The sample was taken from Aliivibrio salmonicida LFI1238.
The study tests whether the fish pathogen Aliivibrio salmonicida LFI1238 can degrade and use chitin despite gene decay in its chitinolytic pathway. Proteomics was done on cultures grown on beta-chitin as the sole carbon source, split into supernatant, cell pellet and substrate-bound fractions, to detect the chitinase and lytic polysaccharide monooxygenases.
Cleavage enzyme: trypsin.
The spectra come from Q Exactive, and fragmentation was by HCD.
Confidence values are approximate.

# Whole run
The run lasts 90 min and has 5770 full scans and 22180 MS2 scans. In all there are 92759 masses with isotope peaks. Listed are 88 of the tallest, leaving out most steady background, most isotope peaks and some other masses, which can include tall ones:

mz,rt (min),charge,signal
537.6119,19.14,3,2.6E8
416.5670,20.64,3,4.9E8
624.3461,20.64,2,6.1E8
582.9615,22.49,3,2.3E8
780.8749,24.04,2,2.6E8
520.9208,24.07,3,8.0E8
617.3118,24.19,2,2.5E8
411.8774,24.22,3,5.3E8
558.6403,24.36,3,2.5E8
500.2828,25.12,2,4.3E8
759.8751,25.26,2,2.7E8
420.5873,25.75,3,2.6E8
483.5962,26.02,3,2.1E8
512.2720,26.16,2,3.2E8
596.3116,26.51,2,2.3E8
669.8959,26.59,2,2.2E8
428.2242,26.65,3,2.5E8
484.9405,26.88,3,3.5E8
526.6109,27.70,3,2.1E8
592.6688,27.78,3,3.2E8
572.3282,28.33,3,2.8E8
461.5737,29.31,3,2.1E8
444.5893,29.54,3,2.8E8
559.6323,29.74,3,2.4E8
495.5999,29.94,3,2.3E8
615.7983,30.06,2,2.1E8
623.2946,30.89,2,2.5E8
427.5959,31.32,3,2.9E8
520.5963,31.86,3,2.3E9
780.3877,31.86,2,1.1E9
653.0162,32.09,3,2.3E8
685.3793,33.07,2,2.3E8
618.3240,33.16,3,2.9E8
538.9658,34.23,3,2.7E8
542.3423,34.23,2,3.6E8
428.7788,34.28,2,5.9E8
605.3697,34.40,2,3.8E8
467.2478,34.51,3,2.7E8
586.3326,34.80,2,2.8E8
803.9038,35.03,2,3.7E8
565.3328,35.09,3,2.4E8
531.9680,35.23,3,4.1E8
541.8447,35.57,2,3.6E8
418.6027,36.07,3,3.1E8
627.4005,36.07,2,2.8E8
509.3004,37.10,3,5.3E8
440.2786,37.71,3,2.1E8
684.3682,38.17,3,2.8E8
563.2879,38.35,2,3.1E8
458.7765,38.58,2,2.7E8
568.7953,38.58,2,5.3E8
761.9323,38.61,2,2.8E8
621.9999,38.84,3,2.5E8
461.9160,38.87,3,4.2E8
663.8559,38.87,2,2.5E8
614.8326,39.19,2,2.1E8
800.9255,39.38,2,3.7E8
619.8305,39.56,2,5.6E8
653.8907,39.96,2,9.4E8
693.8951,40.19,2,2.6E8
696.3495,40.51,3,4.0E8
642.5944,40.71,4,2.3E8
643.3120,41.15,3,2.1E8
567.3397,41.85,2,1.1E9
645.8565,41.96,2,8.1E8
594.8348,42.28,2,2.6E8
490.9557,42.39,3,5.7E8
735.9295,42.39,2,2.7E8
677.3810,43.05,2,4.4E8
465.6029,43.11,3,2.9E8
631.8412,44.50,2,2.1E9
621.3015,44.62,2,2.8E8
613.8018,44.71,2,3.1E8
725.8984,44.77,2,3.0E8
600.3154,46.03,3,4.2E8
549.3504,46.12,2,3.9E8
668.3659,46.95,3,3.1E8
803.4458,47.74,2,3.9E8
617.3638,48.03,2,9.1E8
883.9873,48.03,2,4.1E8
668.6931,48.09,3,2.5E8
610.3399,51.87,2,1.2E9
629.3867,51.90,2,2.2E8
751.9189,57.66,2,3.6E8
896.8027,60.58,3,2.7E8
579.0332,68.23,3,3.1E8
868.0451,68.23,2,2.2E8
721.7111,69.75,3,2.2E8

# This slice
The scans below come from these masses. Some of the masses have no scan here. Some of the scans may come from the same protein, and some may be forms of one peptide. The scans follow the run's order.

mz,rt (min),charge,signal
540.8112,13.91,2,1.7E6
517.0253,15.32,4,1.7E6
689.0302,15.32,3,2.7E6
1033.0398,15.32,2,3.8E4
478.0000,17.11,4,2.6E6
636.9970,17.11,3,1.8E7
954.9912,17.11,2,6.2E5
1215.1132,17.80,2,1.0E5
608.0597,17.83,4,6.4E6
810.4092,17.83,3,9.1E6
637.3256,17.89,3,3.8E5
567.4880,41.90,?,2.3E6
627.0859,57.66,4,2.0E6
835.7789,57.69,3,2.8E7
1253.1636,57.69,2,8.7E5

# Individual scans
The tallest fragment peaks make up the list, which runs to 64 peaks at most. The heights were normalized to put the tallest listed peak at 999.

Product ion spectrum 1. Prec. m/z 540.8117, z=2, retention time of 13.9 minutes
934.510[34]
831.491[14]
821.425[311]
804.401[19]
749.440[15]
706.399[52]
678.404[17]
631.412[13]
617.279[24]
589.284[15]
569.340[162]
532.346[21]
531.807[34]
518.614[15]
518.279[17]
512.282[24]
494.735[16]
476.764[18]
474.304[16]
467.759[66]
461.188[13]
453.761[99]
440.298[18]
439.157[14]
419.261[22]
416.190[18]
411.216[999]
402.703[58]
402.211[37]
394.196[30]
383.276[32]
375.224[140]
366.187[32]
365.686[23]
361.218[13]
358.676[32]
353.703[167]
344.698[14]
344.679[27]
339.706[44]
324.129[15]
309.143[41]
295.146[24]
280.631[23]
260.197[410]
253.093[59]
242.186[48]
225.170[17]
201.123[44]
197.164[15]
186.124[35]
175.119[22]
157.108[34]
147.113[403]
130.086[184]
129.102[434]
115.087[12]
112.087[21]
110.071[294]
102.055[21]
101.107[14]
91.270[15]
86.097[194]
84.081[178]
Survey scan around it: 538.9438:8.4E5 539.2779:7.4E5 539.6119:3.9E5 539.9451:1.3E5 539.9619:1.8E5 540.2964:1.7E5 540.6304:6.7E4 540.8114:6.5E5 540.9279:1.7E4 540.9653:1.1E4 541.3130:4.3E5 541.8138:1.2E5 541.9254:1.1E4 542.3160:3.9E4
Fragment ions: 147.113 -> y1+ | 260.197 -> y2+ | 375.224 -> y3+ | 512.282 -> y4+ | 383.276 -> b3+ | 440.298 -> b4+ | 569.340 -> b5+ | 706.399 -> b6+ | 353.703 -> b6++ | 821.425 -> b7+ | 411.216 -> b7++ | 934.510 -> b8+ | 467.759 -> b8++ | 129.102 -> y1-H2O+ | 130.086 -> y1-NH3+ | 242.186 -> y2-H2O+ | 344.698 -> b6-H2O++ | 804.401 -> b7-NH3+ | 402.211 -> b7-H2O++ | 402.703 -> b7-NH3++ | 678.404 -> a6+ | 531.807 -> prec-H2O++ | 253.093 -> int. HD | 324.129 -> int. GEH | 439.157 -> int. GEHD | 84.081 -> imm(K-NH3) | 86.097 -> imm(L/I) | 101.107 -> imm(K) | 102.055 -> imm(E) | 110.071 -> imm(H) | 112.087 -> imm(R-NH3)
Putative peptide: RLLGEHDIK
Match confidence: confident, 99%
Could also be: none
Source protein: Dihydrolipoyllysine-residue succinyltransferase component of 2-oxoglutarate dehydrogenase complex (sucB, B6EHV5)
Looks chimeric with: GVHEGHVAAEVISGKK/3 at m/z 539.96, with 419.261 -> y4+ | 532.346 -> y5+ | 617.279 -> b6+ | 631.412 -> y6+ | 831.491 -> y8+

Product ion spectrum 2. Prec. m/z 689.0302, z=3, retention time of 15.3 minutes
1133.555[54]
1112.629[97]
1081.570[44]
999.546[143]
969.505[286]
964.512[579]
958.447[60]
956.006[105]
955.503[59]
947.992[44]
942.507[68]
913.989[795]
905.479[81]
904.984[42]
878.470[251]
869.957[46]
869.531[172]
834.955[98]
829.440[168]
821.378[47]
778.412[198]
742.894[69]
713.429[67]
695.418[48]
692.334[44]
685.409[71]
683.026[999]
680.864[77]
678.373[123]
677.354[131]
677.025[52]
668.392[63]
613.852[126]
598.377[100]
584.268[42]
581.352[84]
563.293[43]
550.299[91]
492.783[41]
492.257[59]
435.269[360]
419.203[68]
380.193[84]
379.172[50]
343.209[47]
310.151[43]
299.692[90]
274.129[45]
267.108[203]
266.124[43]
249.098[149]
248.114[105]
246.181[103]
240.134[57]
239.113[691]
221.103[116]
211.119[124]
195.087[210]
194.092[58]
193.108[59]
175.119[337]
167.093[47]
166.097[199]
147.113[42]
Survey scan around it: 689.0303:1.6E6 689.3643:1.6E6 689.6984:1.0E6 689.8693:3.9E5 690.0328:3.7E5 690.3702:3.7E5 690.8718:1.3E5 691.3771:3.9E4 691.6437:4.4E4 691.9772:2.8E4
Fragment ions: 175.119 -> y1+ | 598.377 -> y5+ | 299.692 -> y5++ | 685.409 -> y6+ | 343.209 -> y6++ | 869.531 -> y8+ | 435.269 -> y8++ | 492.783 -> y9++ | 613.852 -> y11++ | 678.373 -> y12++ | 742.894 -> y13++ | 778.412 -> y14++ | 834.955 -> y15++ | 878.470 -> y16++ | 913.989 -> y17++ | 964.512 -> y18++ | 239.113 -> b2+ | 310.151 -> b3+ | 581.352 -> y5-NH3+ | 1081.570 -> y10-NH3+ | 869.957 -> y16-NH3++ | 904.984 -> y17-H2O++ | 905.479 -> y17-NH3++ | 955.503 -> y18-H2O++ | 956.006 -> y18-NH3++ | 221.103 -> b2-H2O+ | 379.172 -> b4-H2O+ | 492.257 -> b5-H2O+ | 563.293 -> b6-H2O+ | 692.334 -> b7-H2O+ | 821.378 -> b8-H2O+ | 211.119 -> a2+ | 683.026 -> prec-H2O+++
Putative peptide: HTASLAEEKNDALSPAVRR
Match confidence: confident, 99%
Could also be: none
Source protein: Dihydrolipoyllysine-residue succinyltransferase component of 2-oxoglutarate dehydrogenase complex (sucB, B6EHV5)

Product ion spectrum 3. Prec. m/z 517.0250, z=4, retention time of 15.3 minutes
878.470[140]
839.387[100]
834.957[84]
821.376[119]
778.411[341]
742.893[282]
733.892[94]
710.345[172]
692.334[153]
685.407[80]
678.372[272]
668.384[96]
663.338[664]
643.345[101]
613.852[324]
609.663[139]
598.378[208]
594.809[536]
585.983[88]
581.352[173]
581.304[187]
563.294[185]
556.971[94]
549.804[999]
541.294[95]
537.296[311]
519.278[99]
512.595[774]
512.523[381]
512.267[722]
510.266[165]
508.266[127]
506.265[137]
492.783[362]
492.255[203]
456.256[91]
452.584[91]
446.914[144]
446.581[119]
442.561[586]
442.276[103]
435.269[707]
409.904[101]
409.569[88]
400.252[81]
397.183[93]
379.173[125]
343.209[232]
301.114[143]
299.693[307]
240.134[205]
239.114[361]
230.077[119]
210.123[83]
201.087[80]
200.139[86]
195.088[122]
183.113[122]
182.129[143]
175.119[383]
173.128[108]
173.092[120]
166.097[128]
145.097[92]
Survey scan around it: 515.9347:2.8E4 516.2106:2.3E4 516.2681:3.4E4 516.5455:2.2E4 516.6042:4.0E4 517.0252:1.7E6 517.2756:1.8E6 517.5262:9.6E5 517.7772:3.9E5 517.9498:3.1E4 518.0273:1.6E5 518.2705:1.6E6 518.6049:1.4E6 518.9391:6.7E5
The same neutral mass as scan 2, in a different charge state and at about the same time. Recurring here: that scan's y8++, y9++, y11++, y12++, y13++, y14++, y15++ and y16++.
Fragment ions: 175.119 -> y1+ | 598.378 -> y5+ | 299.693 -> y5++ | 685.407 -> y6+ | 343.209 -> y6++ | 435.269 -> y8++ | 492.783 -> y9++ | 549.804 -> y10++ | 613.852 -> y11++ | 409.569 -> y11+++ | 678.372 -> y12++ | 452.584 -> y12+++ | 742.893 -> y13++ | 778.411 -> y14++ | 519.278 -> y14+++ | 834.957 -> y15++ | 556.971 -> y15+++ | 878.470 -> y16++ | 585.983 -> y16+++ | 609.663 -> y17+++ | 643.345 -> y18+++ | 239.114 -> b2+ | 397.183 -> b4+ | 510.266 -> b5+ | 581.304 -> b6+ | 710.345 -> b7+ | 839.387 -> b8+ | 581.352 -> y5-NH3+ | 668.384 -> y6-NH3+ | 541.294 -> y10-NH3++ | 733.892 -> y13-H2O++ | 379.173 -> b4-H2O+ | 492.255 -> b5-H2O+ | 563.294 -> b6-H2O+ | 692.334 -> b7-H2O+ | 821.376 -> b8-H2O+ | 512.523 -> prec-H2O++++ | 145.097 -> int. TA-CO | 173.092 -> int. TA | 201.087 -> int. AE | 230.077 -> int. ND | 301.114 -> int. NDA | 409.904 -> y11+++ iso1
Putative peptide: HTASLAEEKNDALSPAVRR
Match confidence: confident, 99%
Could also be: none
Source protein: Dihydrolipoyllysine-residue succinyltransferase component of 2-oxoglutarate dehydrogenase complex (sucB, B6EHV5)

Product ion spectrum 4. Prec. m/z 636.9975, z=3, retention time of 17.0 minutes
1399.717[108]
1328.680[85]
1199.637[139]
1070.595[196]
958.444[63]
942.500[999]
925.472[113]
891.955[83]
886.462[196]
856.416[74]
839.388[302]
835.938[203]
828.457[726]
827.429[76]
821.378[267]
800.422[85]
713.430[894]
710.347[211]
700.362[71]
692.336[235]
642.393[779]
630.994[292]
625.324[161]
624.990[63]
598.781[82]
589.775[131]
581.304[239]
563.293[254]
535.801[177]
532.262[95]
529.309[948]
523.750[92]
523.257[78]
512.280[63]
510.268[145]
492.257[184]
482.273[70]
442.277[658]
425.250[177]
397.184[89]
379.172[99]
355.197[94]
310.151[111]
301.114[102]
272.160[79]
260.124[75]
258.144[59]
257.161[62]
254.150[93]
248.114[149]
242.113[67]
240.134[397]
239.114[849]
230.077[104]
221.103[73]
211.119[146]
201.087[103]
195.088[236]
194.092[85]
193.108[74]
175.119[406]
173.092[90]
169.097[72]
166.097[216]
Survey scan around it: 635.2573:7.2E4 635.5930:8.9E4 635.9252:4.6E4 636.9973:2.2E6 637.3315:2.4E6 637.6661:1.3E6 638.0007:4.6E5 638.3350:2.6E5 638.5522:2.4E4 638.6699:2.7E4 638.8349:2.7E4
Relative to scan 2, the neutral mass is about 156.10 Da lighter. The peaks in common include that scan's b2+, b3+ and y1+. Moved by the same mass, divided by the ion's charge: scan 2's y5+ to 442.277 (y4+ here), y6+ to 529.309 (y5+ here), y8+ to 713.430 (y7+ here), y11++ to 535.801 (y10++ here), y14++ to 700.362 (y13++ here).
Fragment ions: 175.119 -> y1+ | 442.277 -> y4+ | 529.309 -> y5+ | 642.393 -> y6+ | 713.430 -> y7+ | 828.457 -> y8+ | 942.500 -> y9+ | 1070.595 -> y10+ | 535.801 -> y10++ | 1199.637 -> y11+ | 1328.680 -> y12+ | 1399.717 -> y13+ | 700.362 -> y13++ | 800.422 -> y15++ | 835.938 -> y16++ | 886.462 -> y17++ | 239.114 -> b2+ | 310.151 -> b3+ | 397.184 -> b4+ | 510.268 -> b5+ | 581.304 -> b6+ | 710.347 -> b7+ | 839.388 -> b8+ | 598.781 -> b11++ | 257.161 -> y2-NH3+ | 425.250 -> y4-NH3+ | 512.280 -> y5-NH3+ | 925.472 -> y9-NH3+ | 827.429 -> y16-NH3++ | 221.103 -> b2-H2O+ | 379.172 -> b4-H2O+ | 492.257 -> b5-H2O+ | 563.293 -> b6-H2O+ | 692.336 -> b7-H2O+ | 821.378 -> b8-H2O+ | 532.262 -> b10-H2O++ | 589.775 -> b11-H2O++ | 211.119 -> a2+ | 482.273 -> a5+ | 630.994 -> prec-H2O+++ | 169.097 -> int. PA | 173.092 -> int. TA | 201.087 -> int. AE | 230.077 -> int. ND | 240.134 -> int. EK-H2O | 242.113 -> int. TAS-H2O | 254.150 -> int. ASL-H2O | 258.144 -> int. EK | 260.124 -> int. TAS | 272.160 -> int. ASL | 301.114 -> int. NDA | 355.197 -> int. SPAV
Putative peptide: HTASLAEEKNDALSPAVR
Match confidence: confident, 99%
Could also be: none
Source protein: Dihydrolipoyllysine-residue succinyltransferase component of 2-oxoglutarate dehydrogenase complex (sucB, B6EHV5)

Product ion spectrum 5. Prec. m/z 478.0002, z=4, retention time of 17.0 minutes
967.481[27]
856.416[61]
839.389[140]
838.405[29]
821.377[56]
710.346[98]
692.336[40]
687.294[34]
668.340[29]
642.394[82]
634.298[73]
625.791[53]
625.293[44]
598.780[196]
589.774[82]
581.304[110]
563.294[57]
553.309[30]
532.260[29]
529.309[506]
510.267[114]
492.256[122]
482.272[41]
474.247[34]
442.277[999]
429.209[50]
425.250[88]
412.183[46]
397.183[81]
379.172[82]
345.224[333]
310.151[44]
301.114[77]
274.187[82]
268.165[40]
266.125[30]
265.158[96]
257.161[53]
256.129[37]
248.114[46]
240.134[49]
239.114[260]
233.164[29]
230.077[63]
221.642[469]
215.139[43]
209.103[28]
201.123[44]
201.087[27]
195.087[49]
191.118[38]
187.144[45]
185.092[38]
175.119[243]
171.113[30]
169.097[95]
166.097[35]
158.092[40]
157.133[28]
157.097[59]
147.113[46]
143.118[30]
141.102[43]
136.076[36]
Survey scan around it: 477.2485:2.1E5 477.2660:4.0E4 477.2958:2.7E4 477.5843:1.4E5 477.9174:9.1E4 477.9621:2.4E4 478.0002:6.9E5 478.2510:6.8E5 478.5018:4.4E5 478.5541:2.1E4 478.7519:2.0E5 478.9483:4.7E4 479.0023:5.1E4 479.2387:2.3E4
Same neutral mass as scan 4, at another charge and at about the same time. Shared peaks include that scan's b6+, b7+, b8+, b11++, y1+, y4+, y5+ and y6+.
Fragment ions: 175.119 -> y1+ | 274.187 -> y2+ | 345.224 -> y3+ | 442.277 -> y4+ | 221.642 -> y4++ | 529.309 -> y5+ | 265.158 -> y5++ | 642.394 -> y6+ | 239.114 -> b2+ | 310.151 -> b3+ | 397.183 -> b4+ | 510.267 -> b5+ | 581.304 -> b6+ | 710.346 -> b7+ | 839.389 -> b8+ | 967.481 -> b9+ | 598.780 -> b11++ | 634.298 -> b12++ | 158.092 -> y1-NH3+ | 257.161 -> y2-NH3+ | 425.250 -> y4-NH3+ | 379.172 -> b4-H2O+ | 492.256 -> b5-H2O+ | 563.294 -> b6-H2O+ | 692.336 -> b7-H2O+ | 821.377 -> b8-H2O+ | 532.260 -> b10-H2O++ | 589.774 -> b11-H2O++ | 625.293 -> b12-H2O++ | 625.791 -> b12-NH3++ | 482.272 -> a5+ | 553.309 -> a6+ | 141.102 -> int. PA-CO | 143.118 -> int. AV-CO | 157.097 -> int. SP-CO | 169.097 -> int. PA | 171.113 -> int. AV | 185.092 -> int. SP | 201.087 -> int. AE | 201.123 -> int. SL | 230.077 -> int. ND | 256.129 -> int. SPA | 268.165 -> int. PAV | 301.114 -> int. NDA | 429.209 -> int. KNDA
Putative peptide: HTASLAEEKNDALSPAVR
Match confidence: confident, 99%
Could also be: none
Source protein: Dihydrolipoyllysine-residue succinyltransferase component of 2-oxoglutarate dehydrogenase complex (sucB, B6EHV5)

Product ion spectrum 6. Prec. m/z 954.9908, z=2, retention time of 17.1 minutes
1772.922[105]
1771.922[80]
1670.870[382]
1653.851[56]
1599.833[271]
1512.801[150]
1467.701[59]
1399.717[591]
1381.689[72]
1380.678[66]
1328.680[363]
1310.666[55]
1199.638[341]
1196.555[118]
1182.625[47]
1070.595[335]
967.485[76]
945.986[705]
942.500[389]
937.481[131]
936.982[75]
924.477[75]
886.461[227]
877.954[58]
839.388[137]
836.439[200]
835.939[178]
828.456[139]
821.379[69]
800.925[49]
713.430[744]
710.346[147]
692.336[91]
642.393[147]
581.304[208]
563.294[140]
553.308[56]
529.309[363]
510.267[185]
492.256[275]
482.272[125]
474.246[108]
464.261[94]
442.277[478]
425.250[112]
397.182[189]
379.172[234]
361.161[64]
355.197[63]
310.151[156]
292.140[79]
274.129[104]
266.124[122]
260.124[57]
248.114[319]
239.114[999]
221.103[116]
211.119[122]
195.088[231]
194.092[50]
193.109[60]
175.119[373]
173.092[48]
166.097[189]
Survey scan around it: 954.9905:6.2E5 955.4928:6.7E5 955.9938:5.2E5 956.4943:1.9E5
The same neutral mass as scan 4, in a different charge state and at about the same time. The peaks in common include scan 4's y8+, y9+, y10+, y11+, y12+, y13+, y16++ and y17++.
Fragment ions: 175.119 -> y1+ | 442.277 -> y4+ | 529.309 -> y5+ | 642.393 -> y6+ | 713.430 -> y7+ | 828.456 -> y8+ | 942.500 -> y9+ | 1070.595 -> y10+ | 1199.638 -> y11+ | 1328.680 -> y12+ | 1399.717 -> y13+ | 1512.801 -> y14+ | 1599.833 -> y15+ | 1670.870 -> y16+ | 835.939 -> y16++ | 1771.922 -> y17+ | 886.461 -> y17++ | 239.114 -> b2+ | 310.151 -> b3+ | 397.182 -> b4+ | 510.267 -> b5+ | 581.304 -> b6+ | 710.346 -> b7+ | 839.388 -> b8+ | 967.485 -> b9+ | 1196.555 -> b11+ | 1380.678 -> b13+ | 1467.701 -> b14+ | 425.250 -> y4-NH3+ | 1310.666 -> y12-H2O+ | 1653.851 -> y16-NH3+ | 877.954 -> y17-NH3++ | 221.103 -> b2-H2O+ | 292.140 -> b3-H2O+ | 379.172 -> b4-H2O+ | 492.256 -> b5-H2O+ | 563.294 -> b6-H2O+ | 692.336 -> b7-H2O+ | 821.379 -> b8-H2O+ | 211.119 -> a2+ | 482.272 -> a5+ | 553.308 -> a6+ | 945.986 -> prec-H2O++ | 173.092 -> int. TA | 260.124 -> int. TAS | 355.197 -> int. SPAV | 836.439 -> y16++ iso1 | 1381.689 -> b13+ iso1 | 1772.922 -> y17+ iso1
Putative peptide: HTASLAEEKNDALSPAVR
Match confidence: confident, 99%
Could also be: none
Source protein: Dihydrolipoyllysine-residue succinyltransferase component of 2-oxoglutarate dehydrogenase complex (sucB, B6EHV5)

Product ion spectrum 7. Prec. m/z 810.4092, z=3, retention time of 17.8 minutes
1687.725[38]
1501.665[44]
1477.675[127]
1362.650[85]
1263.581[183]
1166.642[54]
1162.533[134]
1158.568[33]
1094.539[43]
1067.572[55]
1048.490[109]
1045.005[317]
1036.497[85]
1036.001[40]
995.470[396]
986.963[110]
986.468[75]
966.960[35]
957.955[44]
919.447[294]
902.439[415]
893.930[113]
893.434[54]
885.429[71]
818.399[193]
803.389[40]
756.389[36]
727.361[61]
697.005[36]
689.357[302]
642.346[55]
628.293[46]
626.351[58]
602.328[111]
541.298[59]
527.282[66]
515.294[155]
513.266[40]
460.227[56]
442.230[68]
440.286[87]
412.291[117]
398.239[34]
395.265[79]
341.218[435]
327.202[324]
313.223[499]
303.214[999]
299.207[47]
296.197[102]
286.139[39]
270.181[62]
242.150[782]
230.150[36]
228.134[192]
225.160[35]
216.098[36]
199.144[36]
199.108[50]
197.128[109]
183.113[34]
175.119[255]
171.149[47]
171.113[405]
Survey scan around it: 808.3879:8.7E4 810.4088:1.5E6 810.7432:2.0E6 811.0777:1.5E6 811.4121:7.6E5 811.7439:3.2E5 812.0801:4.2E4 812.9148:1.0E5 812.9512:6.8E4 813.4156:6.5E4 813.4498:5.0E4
Fragment ions: 175.119 -> y1+ | 303.214 -> y2+ | 515.294 -> y4+ | 602.328 -> y5+ | 689.357 -> y6+ | 818.399 -> y7+ | 919.447 -> y8+ | 460.227 -> y8++ | 1048.490 -> y9+ | 1162.533 -> y10+ | 1263.581 -> y11+ | 1362.650 -> y12+ | 1477.675 -> y13+ | 803.389 -> y14++ | 902.439 -> y16++ | 966.960 -> y17++ | 995.470 -> y18++ | 1045.005 -> y19++ | 1094.539 -> y20++ | 1158.568 -> y22++ | 171.113 -> b2+ | 242.150 -> b3+ | 341.218 -> b4+ | 440.286 -> b5+ | 626.351 -> b7+ | 1067.572 -> b11+ | 1166.642 -> b12+ | 893.434 -> y16-H2O++ | 893.930 -> y16-NH3++ | 986.468 -> y18-H2O++ | 986.963 -> y18-NH3++ | 1036.001 -> y19-H2O++ | 1036.497 -> y19-NH3++ | 313.223 -> a4+ | 412.291 -> a5+ | 171.149 -> int. VV-CO | 199.108 -> int. PT | 199.144 -> int. VV | 216.098 -> int. TN | 228.134 -> int. GAV | 230.150 -> int. TK | 270.181 -> int. AVV | 286.139 -> int. VGE | 327.202 -> int. PTK | 442.230 -> int. PTKD | 541.298 -> int. PTKDV | 642.346 -> int. PTKDVT
Putative peptide: LGAVVGEPTKDVTNETESSPDKR
Match confidence: confident, 99%
Could also be: none
Source protein: Dihydrolipoyllysine-residue succinyltransferase component of 2-oxoglutarate dehydrogenase complex (sucB, B6EHV5)

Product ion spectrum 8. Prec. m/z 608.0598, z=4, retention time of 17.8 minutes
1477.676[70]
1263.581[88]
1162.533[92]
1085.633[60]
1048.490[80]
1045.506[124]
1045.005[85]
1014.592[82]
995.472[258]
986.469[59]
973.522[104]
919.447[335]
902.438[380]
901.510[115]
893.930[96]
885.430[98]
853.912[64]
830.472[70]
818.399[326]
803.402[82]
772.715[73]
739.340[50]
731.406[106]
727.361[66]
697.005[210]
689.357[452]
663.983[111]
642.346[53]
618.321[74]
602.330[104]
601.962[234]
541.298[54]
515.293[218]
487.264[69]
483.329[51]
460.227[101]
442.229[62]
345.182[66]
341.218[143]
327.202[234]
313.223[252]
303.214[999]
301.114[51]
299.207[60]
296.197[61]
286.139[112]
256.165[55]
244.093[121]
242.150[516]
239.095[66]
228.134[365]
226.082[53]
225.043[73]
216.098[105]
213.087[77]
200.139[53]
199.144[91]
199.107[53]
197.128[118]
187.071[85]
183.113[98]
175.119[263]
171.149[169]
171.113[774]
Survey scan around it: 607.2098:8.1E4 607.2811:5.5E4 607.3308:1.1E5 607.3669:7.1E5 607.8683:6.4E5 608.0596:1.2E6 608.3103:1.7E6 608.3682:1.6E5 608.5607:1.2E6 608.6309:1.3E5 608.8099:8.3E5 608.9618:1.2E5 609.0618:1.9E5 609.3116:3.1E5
Same neutral mass as scan 7, at another charge and at about the same time. The peaks in common include that scan's y8++, y9+, y10+, y11+, y13+, y16++, y18++ and y19++.
Fragment ions: 175.119 -> y1+ | 303.214 -> y2+ | 515.293 -> y4+ | 602.330 -> y5+ | 689.357 -> y6+ | 345.182 -> y6++ | 818.399 -> y7+ | 919.447 -> y8+ | 460.227 -> y8++ | 1048.490 -> y9+ | 1162.533 -> y10+ | 1263.581 -> y11+ | 1477.676 -> y13+ | 739.340 -> y13++ | 853.912 -> y15++ | 902.438 -> y16++ | 601.962 -> y16+++ | 995.472 -> y18++ | 663.983 -> y18+++ | 1045.005 -> y19++ | 697.005 -> y19+++ | 772.715 -> y22+++ | 171.113 -> b2+ | 242.150 -> b3+ | 341.218 -> b4+ | 893.930 -> y16-NH3++ | 986.469 -> y18-H2O++ | 171.149 -> int. VV-CO | 187.071 -> int. GE | 199.107 -> int. PT | 199.144 -> int. VV | 213.087 -> int. PD | 216.098 -> int. TN | 226.082 -> int. NE-H2O | 228.134 -> int. GAV | 244.093 -> int. NE | 256.165 -> int. VVG | 286.139 -> int. VGE | 327.202 -> int. PTK | 442.229 -> int. PTKD | 541.298 -> int. PTKDV | 642.346 -> int. PTKDVT | 1045.506 -> y19++ iso1
Putative peptide: LGAVVGEPTKDVTNETESSPDKR
Match confidence: confident, 99%
Could also be: none
Source protein: Dihydrolipoyllysine-residue succinyltransferase component of 2-oxoglutarate dehydrogenase complex (sucB, B6EHV5)
Looks chimeric with: KAIAVIVSQER/2 at m/z 607.37, with 200.139 -> b2+ | 313.223 -> b3+ | 483.329 -> b5+ | 618.321 -> y5+ | 731.406 -> y6+ | 830.472 -> y7+ | 901.510 -> y8+ | 1014.592 -> y9+ | 1085.633 -> y10+

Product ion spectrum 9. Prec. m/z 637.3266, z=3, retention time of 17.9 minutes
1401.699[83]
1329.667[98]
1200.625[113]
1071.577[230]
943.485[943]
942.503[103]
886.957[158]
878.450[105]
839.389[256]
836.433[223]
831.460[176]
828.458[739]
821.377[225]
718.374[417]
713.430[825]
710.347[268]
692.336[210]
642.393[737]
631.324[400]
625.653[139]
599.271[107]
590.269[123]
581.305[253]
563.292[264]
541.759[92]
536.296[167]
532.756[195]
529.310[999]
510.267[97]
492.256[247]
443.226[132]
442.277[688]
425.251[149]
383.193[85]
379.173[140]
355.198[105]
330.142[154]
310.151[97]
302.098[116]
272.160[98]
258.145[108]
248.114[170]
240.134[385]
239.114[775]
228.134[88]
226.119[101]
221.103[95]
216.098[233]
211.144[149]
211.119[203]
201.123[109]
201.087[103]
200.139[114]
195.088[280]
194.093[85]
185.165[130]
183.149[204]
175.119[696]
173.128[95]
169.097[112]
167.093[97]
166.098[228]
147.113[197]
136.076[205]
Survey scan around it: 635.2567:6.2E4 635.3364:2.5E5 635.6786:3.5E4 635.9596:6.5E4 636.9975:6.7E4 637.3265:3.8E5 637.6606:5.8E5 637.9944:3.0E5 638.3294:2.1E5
Compared with scan 5, the neutral mass is about 0.99 Da heavier. The peaks in common include scan 5's b5+, b6+, b7+, b8+, y1+, y4+, y5+ and y6+. Moved by the same mass, divided by the ion's charge: scan 5's b11++ to 599.271.
Fragment ions: 175.119 -> y1+ | 442.277 -> y4+ | 529.310 -> y5+ | 642.393 -> y6+ | 713.430 -> y7+ | 828.458 -> y8+ | 943.485 -> y9+ | 1071.577 -> y10+ | 536.296 -> y10++ | 1200.625 -> y11+ | 1329.667 -> y12+ | 836.433 -> y16++ | 886.957 -> y17++ | 239.114 -> b2+ | 310.151 -> b3+ | 510.267 -> b5+ | 581.305 -> b6+ | 710.347 -> b7+ | 839.389 -> b8+ | 541.759 -> b10++ | 599.271 -> b11++ | 425.251 -> y4-NH3+ | 878.450 -> y17-NH3++ | 221.103 -> b2-H2O+ | 379.173 -> b4-H2O+ | 492.256 -> b5-H2O+ | 563.292 -> b6-H2O+ | 692.336 -> b7-H2O+ | 821.377 -> b8-H2O+ | 532.756 -> b10-H2O++ | 590.269 -> b11-H2O++ | 211.119 -> a2+ | 631.324 -> prec-H2O+++ | 169.097 -> int. PA | 173.128 -> int. SL-CO | 201.087 -> int. AE | 201.123 -> int. SL | 240.134 -> int. EK-H2O | 258.145 -> int. EK | 272.160 -> int. ASL | 302.098 -> int. N[+0.9840]DA | 355.198 -> int. SPAV
Putative peptide: HTASLAEEKN[+0.9840]DALSPAVR
Match confidence: confident, 99%
Could also be: none
Source protein: Dihydrolipoyllysine-residue succinyltransferase component of 2-oxoglutarate dehydrogenase complex (sucB, B6EHV5)

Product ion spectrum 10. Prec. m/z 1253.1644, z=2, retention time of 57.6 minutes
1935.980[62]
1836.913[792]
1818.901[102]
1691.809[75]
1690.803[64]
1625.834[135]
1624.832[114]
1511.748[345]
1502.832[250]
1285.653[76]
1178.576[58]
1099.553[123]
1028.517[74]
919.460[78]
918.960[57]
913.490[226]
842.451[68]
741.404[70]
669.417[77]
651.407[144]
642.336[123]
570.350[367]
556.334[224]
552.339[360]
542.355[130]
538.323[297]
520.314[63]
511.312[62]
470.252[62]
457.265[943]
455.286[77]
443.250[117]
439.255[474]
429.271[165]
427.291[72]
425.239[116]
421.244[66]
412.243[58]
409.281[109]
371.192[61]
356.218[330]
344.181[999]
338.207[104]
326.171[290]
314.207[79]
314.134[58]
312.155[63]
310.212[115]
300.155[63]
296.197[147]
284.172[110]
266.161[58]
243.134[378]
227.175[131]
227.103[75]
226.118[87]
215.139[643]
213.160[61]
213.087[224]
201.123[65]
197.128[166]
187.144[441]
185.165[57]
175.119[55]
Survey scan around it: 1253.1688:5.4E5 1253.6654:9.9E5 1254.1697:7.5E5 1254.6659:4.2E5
Fragment ions: 284.172 -> y2+ | 470.252 -> y3+ | 642.336 -> y5+ | 741.404 -> y6+ | 842.451 -> y7+ | 913.490 -> y8+ | 1028.517 -> y9+ | 1099.553 -> y10+ | 1285.653 -> y12+ | 1511.748 -> y14+ | 1624.832 -> y15+ | 1836.913 -> y17+ | 918.960 -> y17++ | 1935.980 -> y18+ | 215.139 -> b2+ | 344.181 -> b3+ | 457.265 -> b4+ | 570.350 -> b5+ | 669.417 -> b6+ | 266.161 -> y2-H2O+ | 1818.901 -> y17-H2O+ | 197.128 -> b2-H2O+ | 326.171 -> b3-H2O+ | 439.255 -> b4-H2O+ | 552.339 -> b5-H2O+ | 651.407 -> b6-H2O+ | 187.144 -> a2+ | 429.271 -> a4+ | 542.355 -> a5+ | 185.165 -> int. LV-CO | 201.123 -> int. TV | 213.087 -> int. PD | 213.160 -> int. LV | 227.103 -> int. PE | 227.175 -> int. IL | 243.134 -> int. IE | 310.212 -> int. LVP | 312.155 -> int. VPD | 314.134 -> int. PES | 338.207 -> int. IEI-H2O | 356.218 -> int. IEI | 425.239 -> int. LVPD | 455.286 -> int. EILV | 919.460 -> y17++ iso1 | 1625.834 -> y15+ iso1
Putative peptide: TIEILVPDLPESVADATVATWHK
Match confidence: confident, 99%
Could also be: none
Source protein: Dihydrolipoyllysine-residue succinyltransferase component of 2-oxoglutarate dehydrogenase complex (sucB, B6EHV5)

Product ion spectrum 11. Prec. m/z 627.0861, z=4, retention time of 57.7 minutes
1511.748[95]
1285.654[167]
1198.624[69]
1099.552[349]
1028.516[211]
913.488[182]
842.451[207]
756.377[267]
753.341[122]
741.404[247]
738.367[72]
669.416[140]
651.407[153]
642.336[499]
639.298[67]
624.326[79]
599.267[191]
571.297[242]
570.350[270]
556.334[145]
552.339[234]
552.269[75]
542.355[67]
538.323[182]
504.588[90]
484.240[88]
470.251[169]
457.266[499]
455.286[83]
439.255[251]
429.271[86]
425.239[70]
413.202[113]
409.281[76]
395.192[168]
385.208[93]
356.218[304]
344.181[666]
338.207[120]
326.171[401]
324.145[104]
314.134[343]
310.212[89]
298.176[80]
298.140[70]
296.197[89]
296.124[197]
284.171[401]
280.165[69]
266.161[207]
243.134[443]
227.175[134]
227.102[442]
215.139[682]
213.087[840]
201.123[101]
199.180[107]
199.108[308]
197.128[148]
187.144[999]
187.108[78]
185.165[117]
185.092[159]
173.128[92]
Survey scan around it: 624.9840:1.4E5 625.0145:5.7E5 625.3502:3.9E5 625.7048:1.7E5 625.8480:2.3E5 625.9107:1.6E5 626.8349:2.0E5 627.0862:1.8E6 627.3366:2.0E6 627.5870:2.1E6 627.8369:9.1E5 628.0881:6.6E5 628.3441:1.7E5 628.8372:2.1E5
Same neutral mass as scan 10, in a different charge state and at about the same time. The peaks in common include scan 10's y5+, y6+, y7+, y8+, y9+, y10+, y12+ and y14+.
Fragment ions: 284.171 -> y2+ | 470.251 -> y3+ | 571.297 -> y4+ | 642.336 -> y5+ | 741.404 -> y6+ | 842.451 -> y7+ | 913.488 -> y8+ | 1028.516 -> y9+ | 1099.552 -> y10+ | 1198.624 -> y11+ | 1285.654 -> y12+ | 1511.748 -> y14+ | 756.377 -> y14++ | 504.588 -> y14+++ | 215.139 -> b2+ | 344.181 -> b3+ | 457.266 -> b4+ | 570.350 -> b5+ | 669.416 -> b6+ | 266.161 -> y2-H2O+ | 624.326 -> y5-H2O+ | 197.128 -> b2-H2O+ | 326.171 -> b3-H2O+ | 439.255 -> b4-H2O+ | 552.339 -> b5-H2O+ | 651.407 -> b6-H2O+ | 187.144 -> a2+ | 429.271 -> a4+ | 542.355 -> a5+ | 173.128 -> int. TV-CO | 185.092 -> int. PD-CO | 187.108 -> int. SV | 199.108 -> int. PE-CO | 199.180 -> int. IL-CO | 201.123 -> int. TV | 213.087 -> int. PD | 227.102 -> int. PE | 227.175 -> int. IL | 243.134 -> int. IE | 296.124 -> int. PES-H2O | 310.212 -> int. LVP | 314.134 -> int. PES | 324.145 -> int. WH | 338.207 -> int. IEI-H2O | 356.218 -> int. IEI | 413.202 -> int. PESV | 425.239 -> int. LVPD | 455.286 -> int. EILV | 484.240 -> int. PESVA | 552.269 -> int. PDLPE | 599.267 -> int. PESVAD | 639.298 -> int. PDLPES
Putative peptide: TIEILVPDLPESVADATVATWHK
Match confidence: confident, 99%
Could also be: none
Source protein: Dihydrolipoyllysine-residue succinyltransferase component of 2-oxoglutarate dehydrogenase complex (sucB, B6EHV5)

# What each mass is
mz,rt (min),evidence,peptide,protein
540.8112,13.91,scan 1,RLLGEHDIK,sucB
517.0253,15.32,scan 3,HTASLAEEKNDALSPAVRR,sucB
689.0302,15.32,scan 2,HTASLAEEKNDALSPAVRR,sucB
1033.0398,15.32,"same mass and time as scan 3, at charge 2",HTASLAEEKNDALSPAVRR,sucB
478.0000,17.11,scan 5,HTASLAEEKNDALSPAVR,sucB
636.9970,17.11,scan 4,HTASLAEEKNDALSPAVR,sucB
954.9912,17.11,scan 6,HTASLAEEKNDALSPAVR,sucB
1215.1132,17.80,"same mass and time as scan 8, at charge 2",LGAVVGEPTKDVTNETESSPDKR,sucB
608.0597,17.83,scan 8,LGAVVGEPTKDVTNETESSPDKR,sucB
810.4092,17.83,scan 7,LGAVVGEPTKDVTNETESSPDKR,sucB
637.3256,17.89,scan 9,HTASLAEEKN[+0.9840]DALSPAVR,sucB
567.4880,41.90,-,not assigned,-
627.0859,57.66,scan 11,TIEILVPDLPESVADATVATWHK,sucB
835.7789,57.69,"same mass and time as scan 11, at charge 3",TIEILVPDLPESVADATVATWHK,sucB
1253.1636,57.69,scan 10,TIEILVPDLPESVADATVATWHK,sucB

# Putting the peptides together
- Scans 1, 2, 3, 4, 5, 6, 7, 8, 9, 10 and 11: 5 peptides of Dihydrolipoyllysine-residue succinyltransferase component of 2-oxoglutarate dehydrogenase complex (sucB, B6EHV5). These scans cover residues 2-24 and 78-127 of its 403 residues.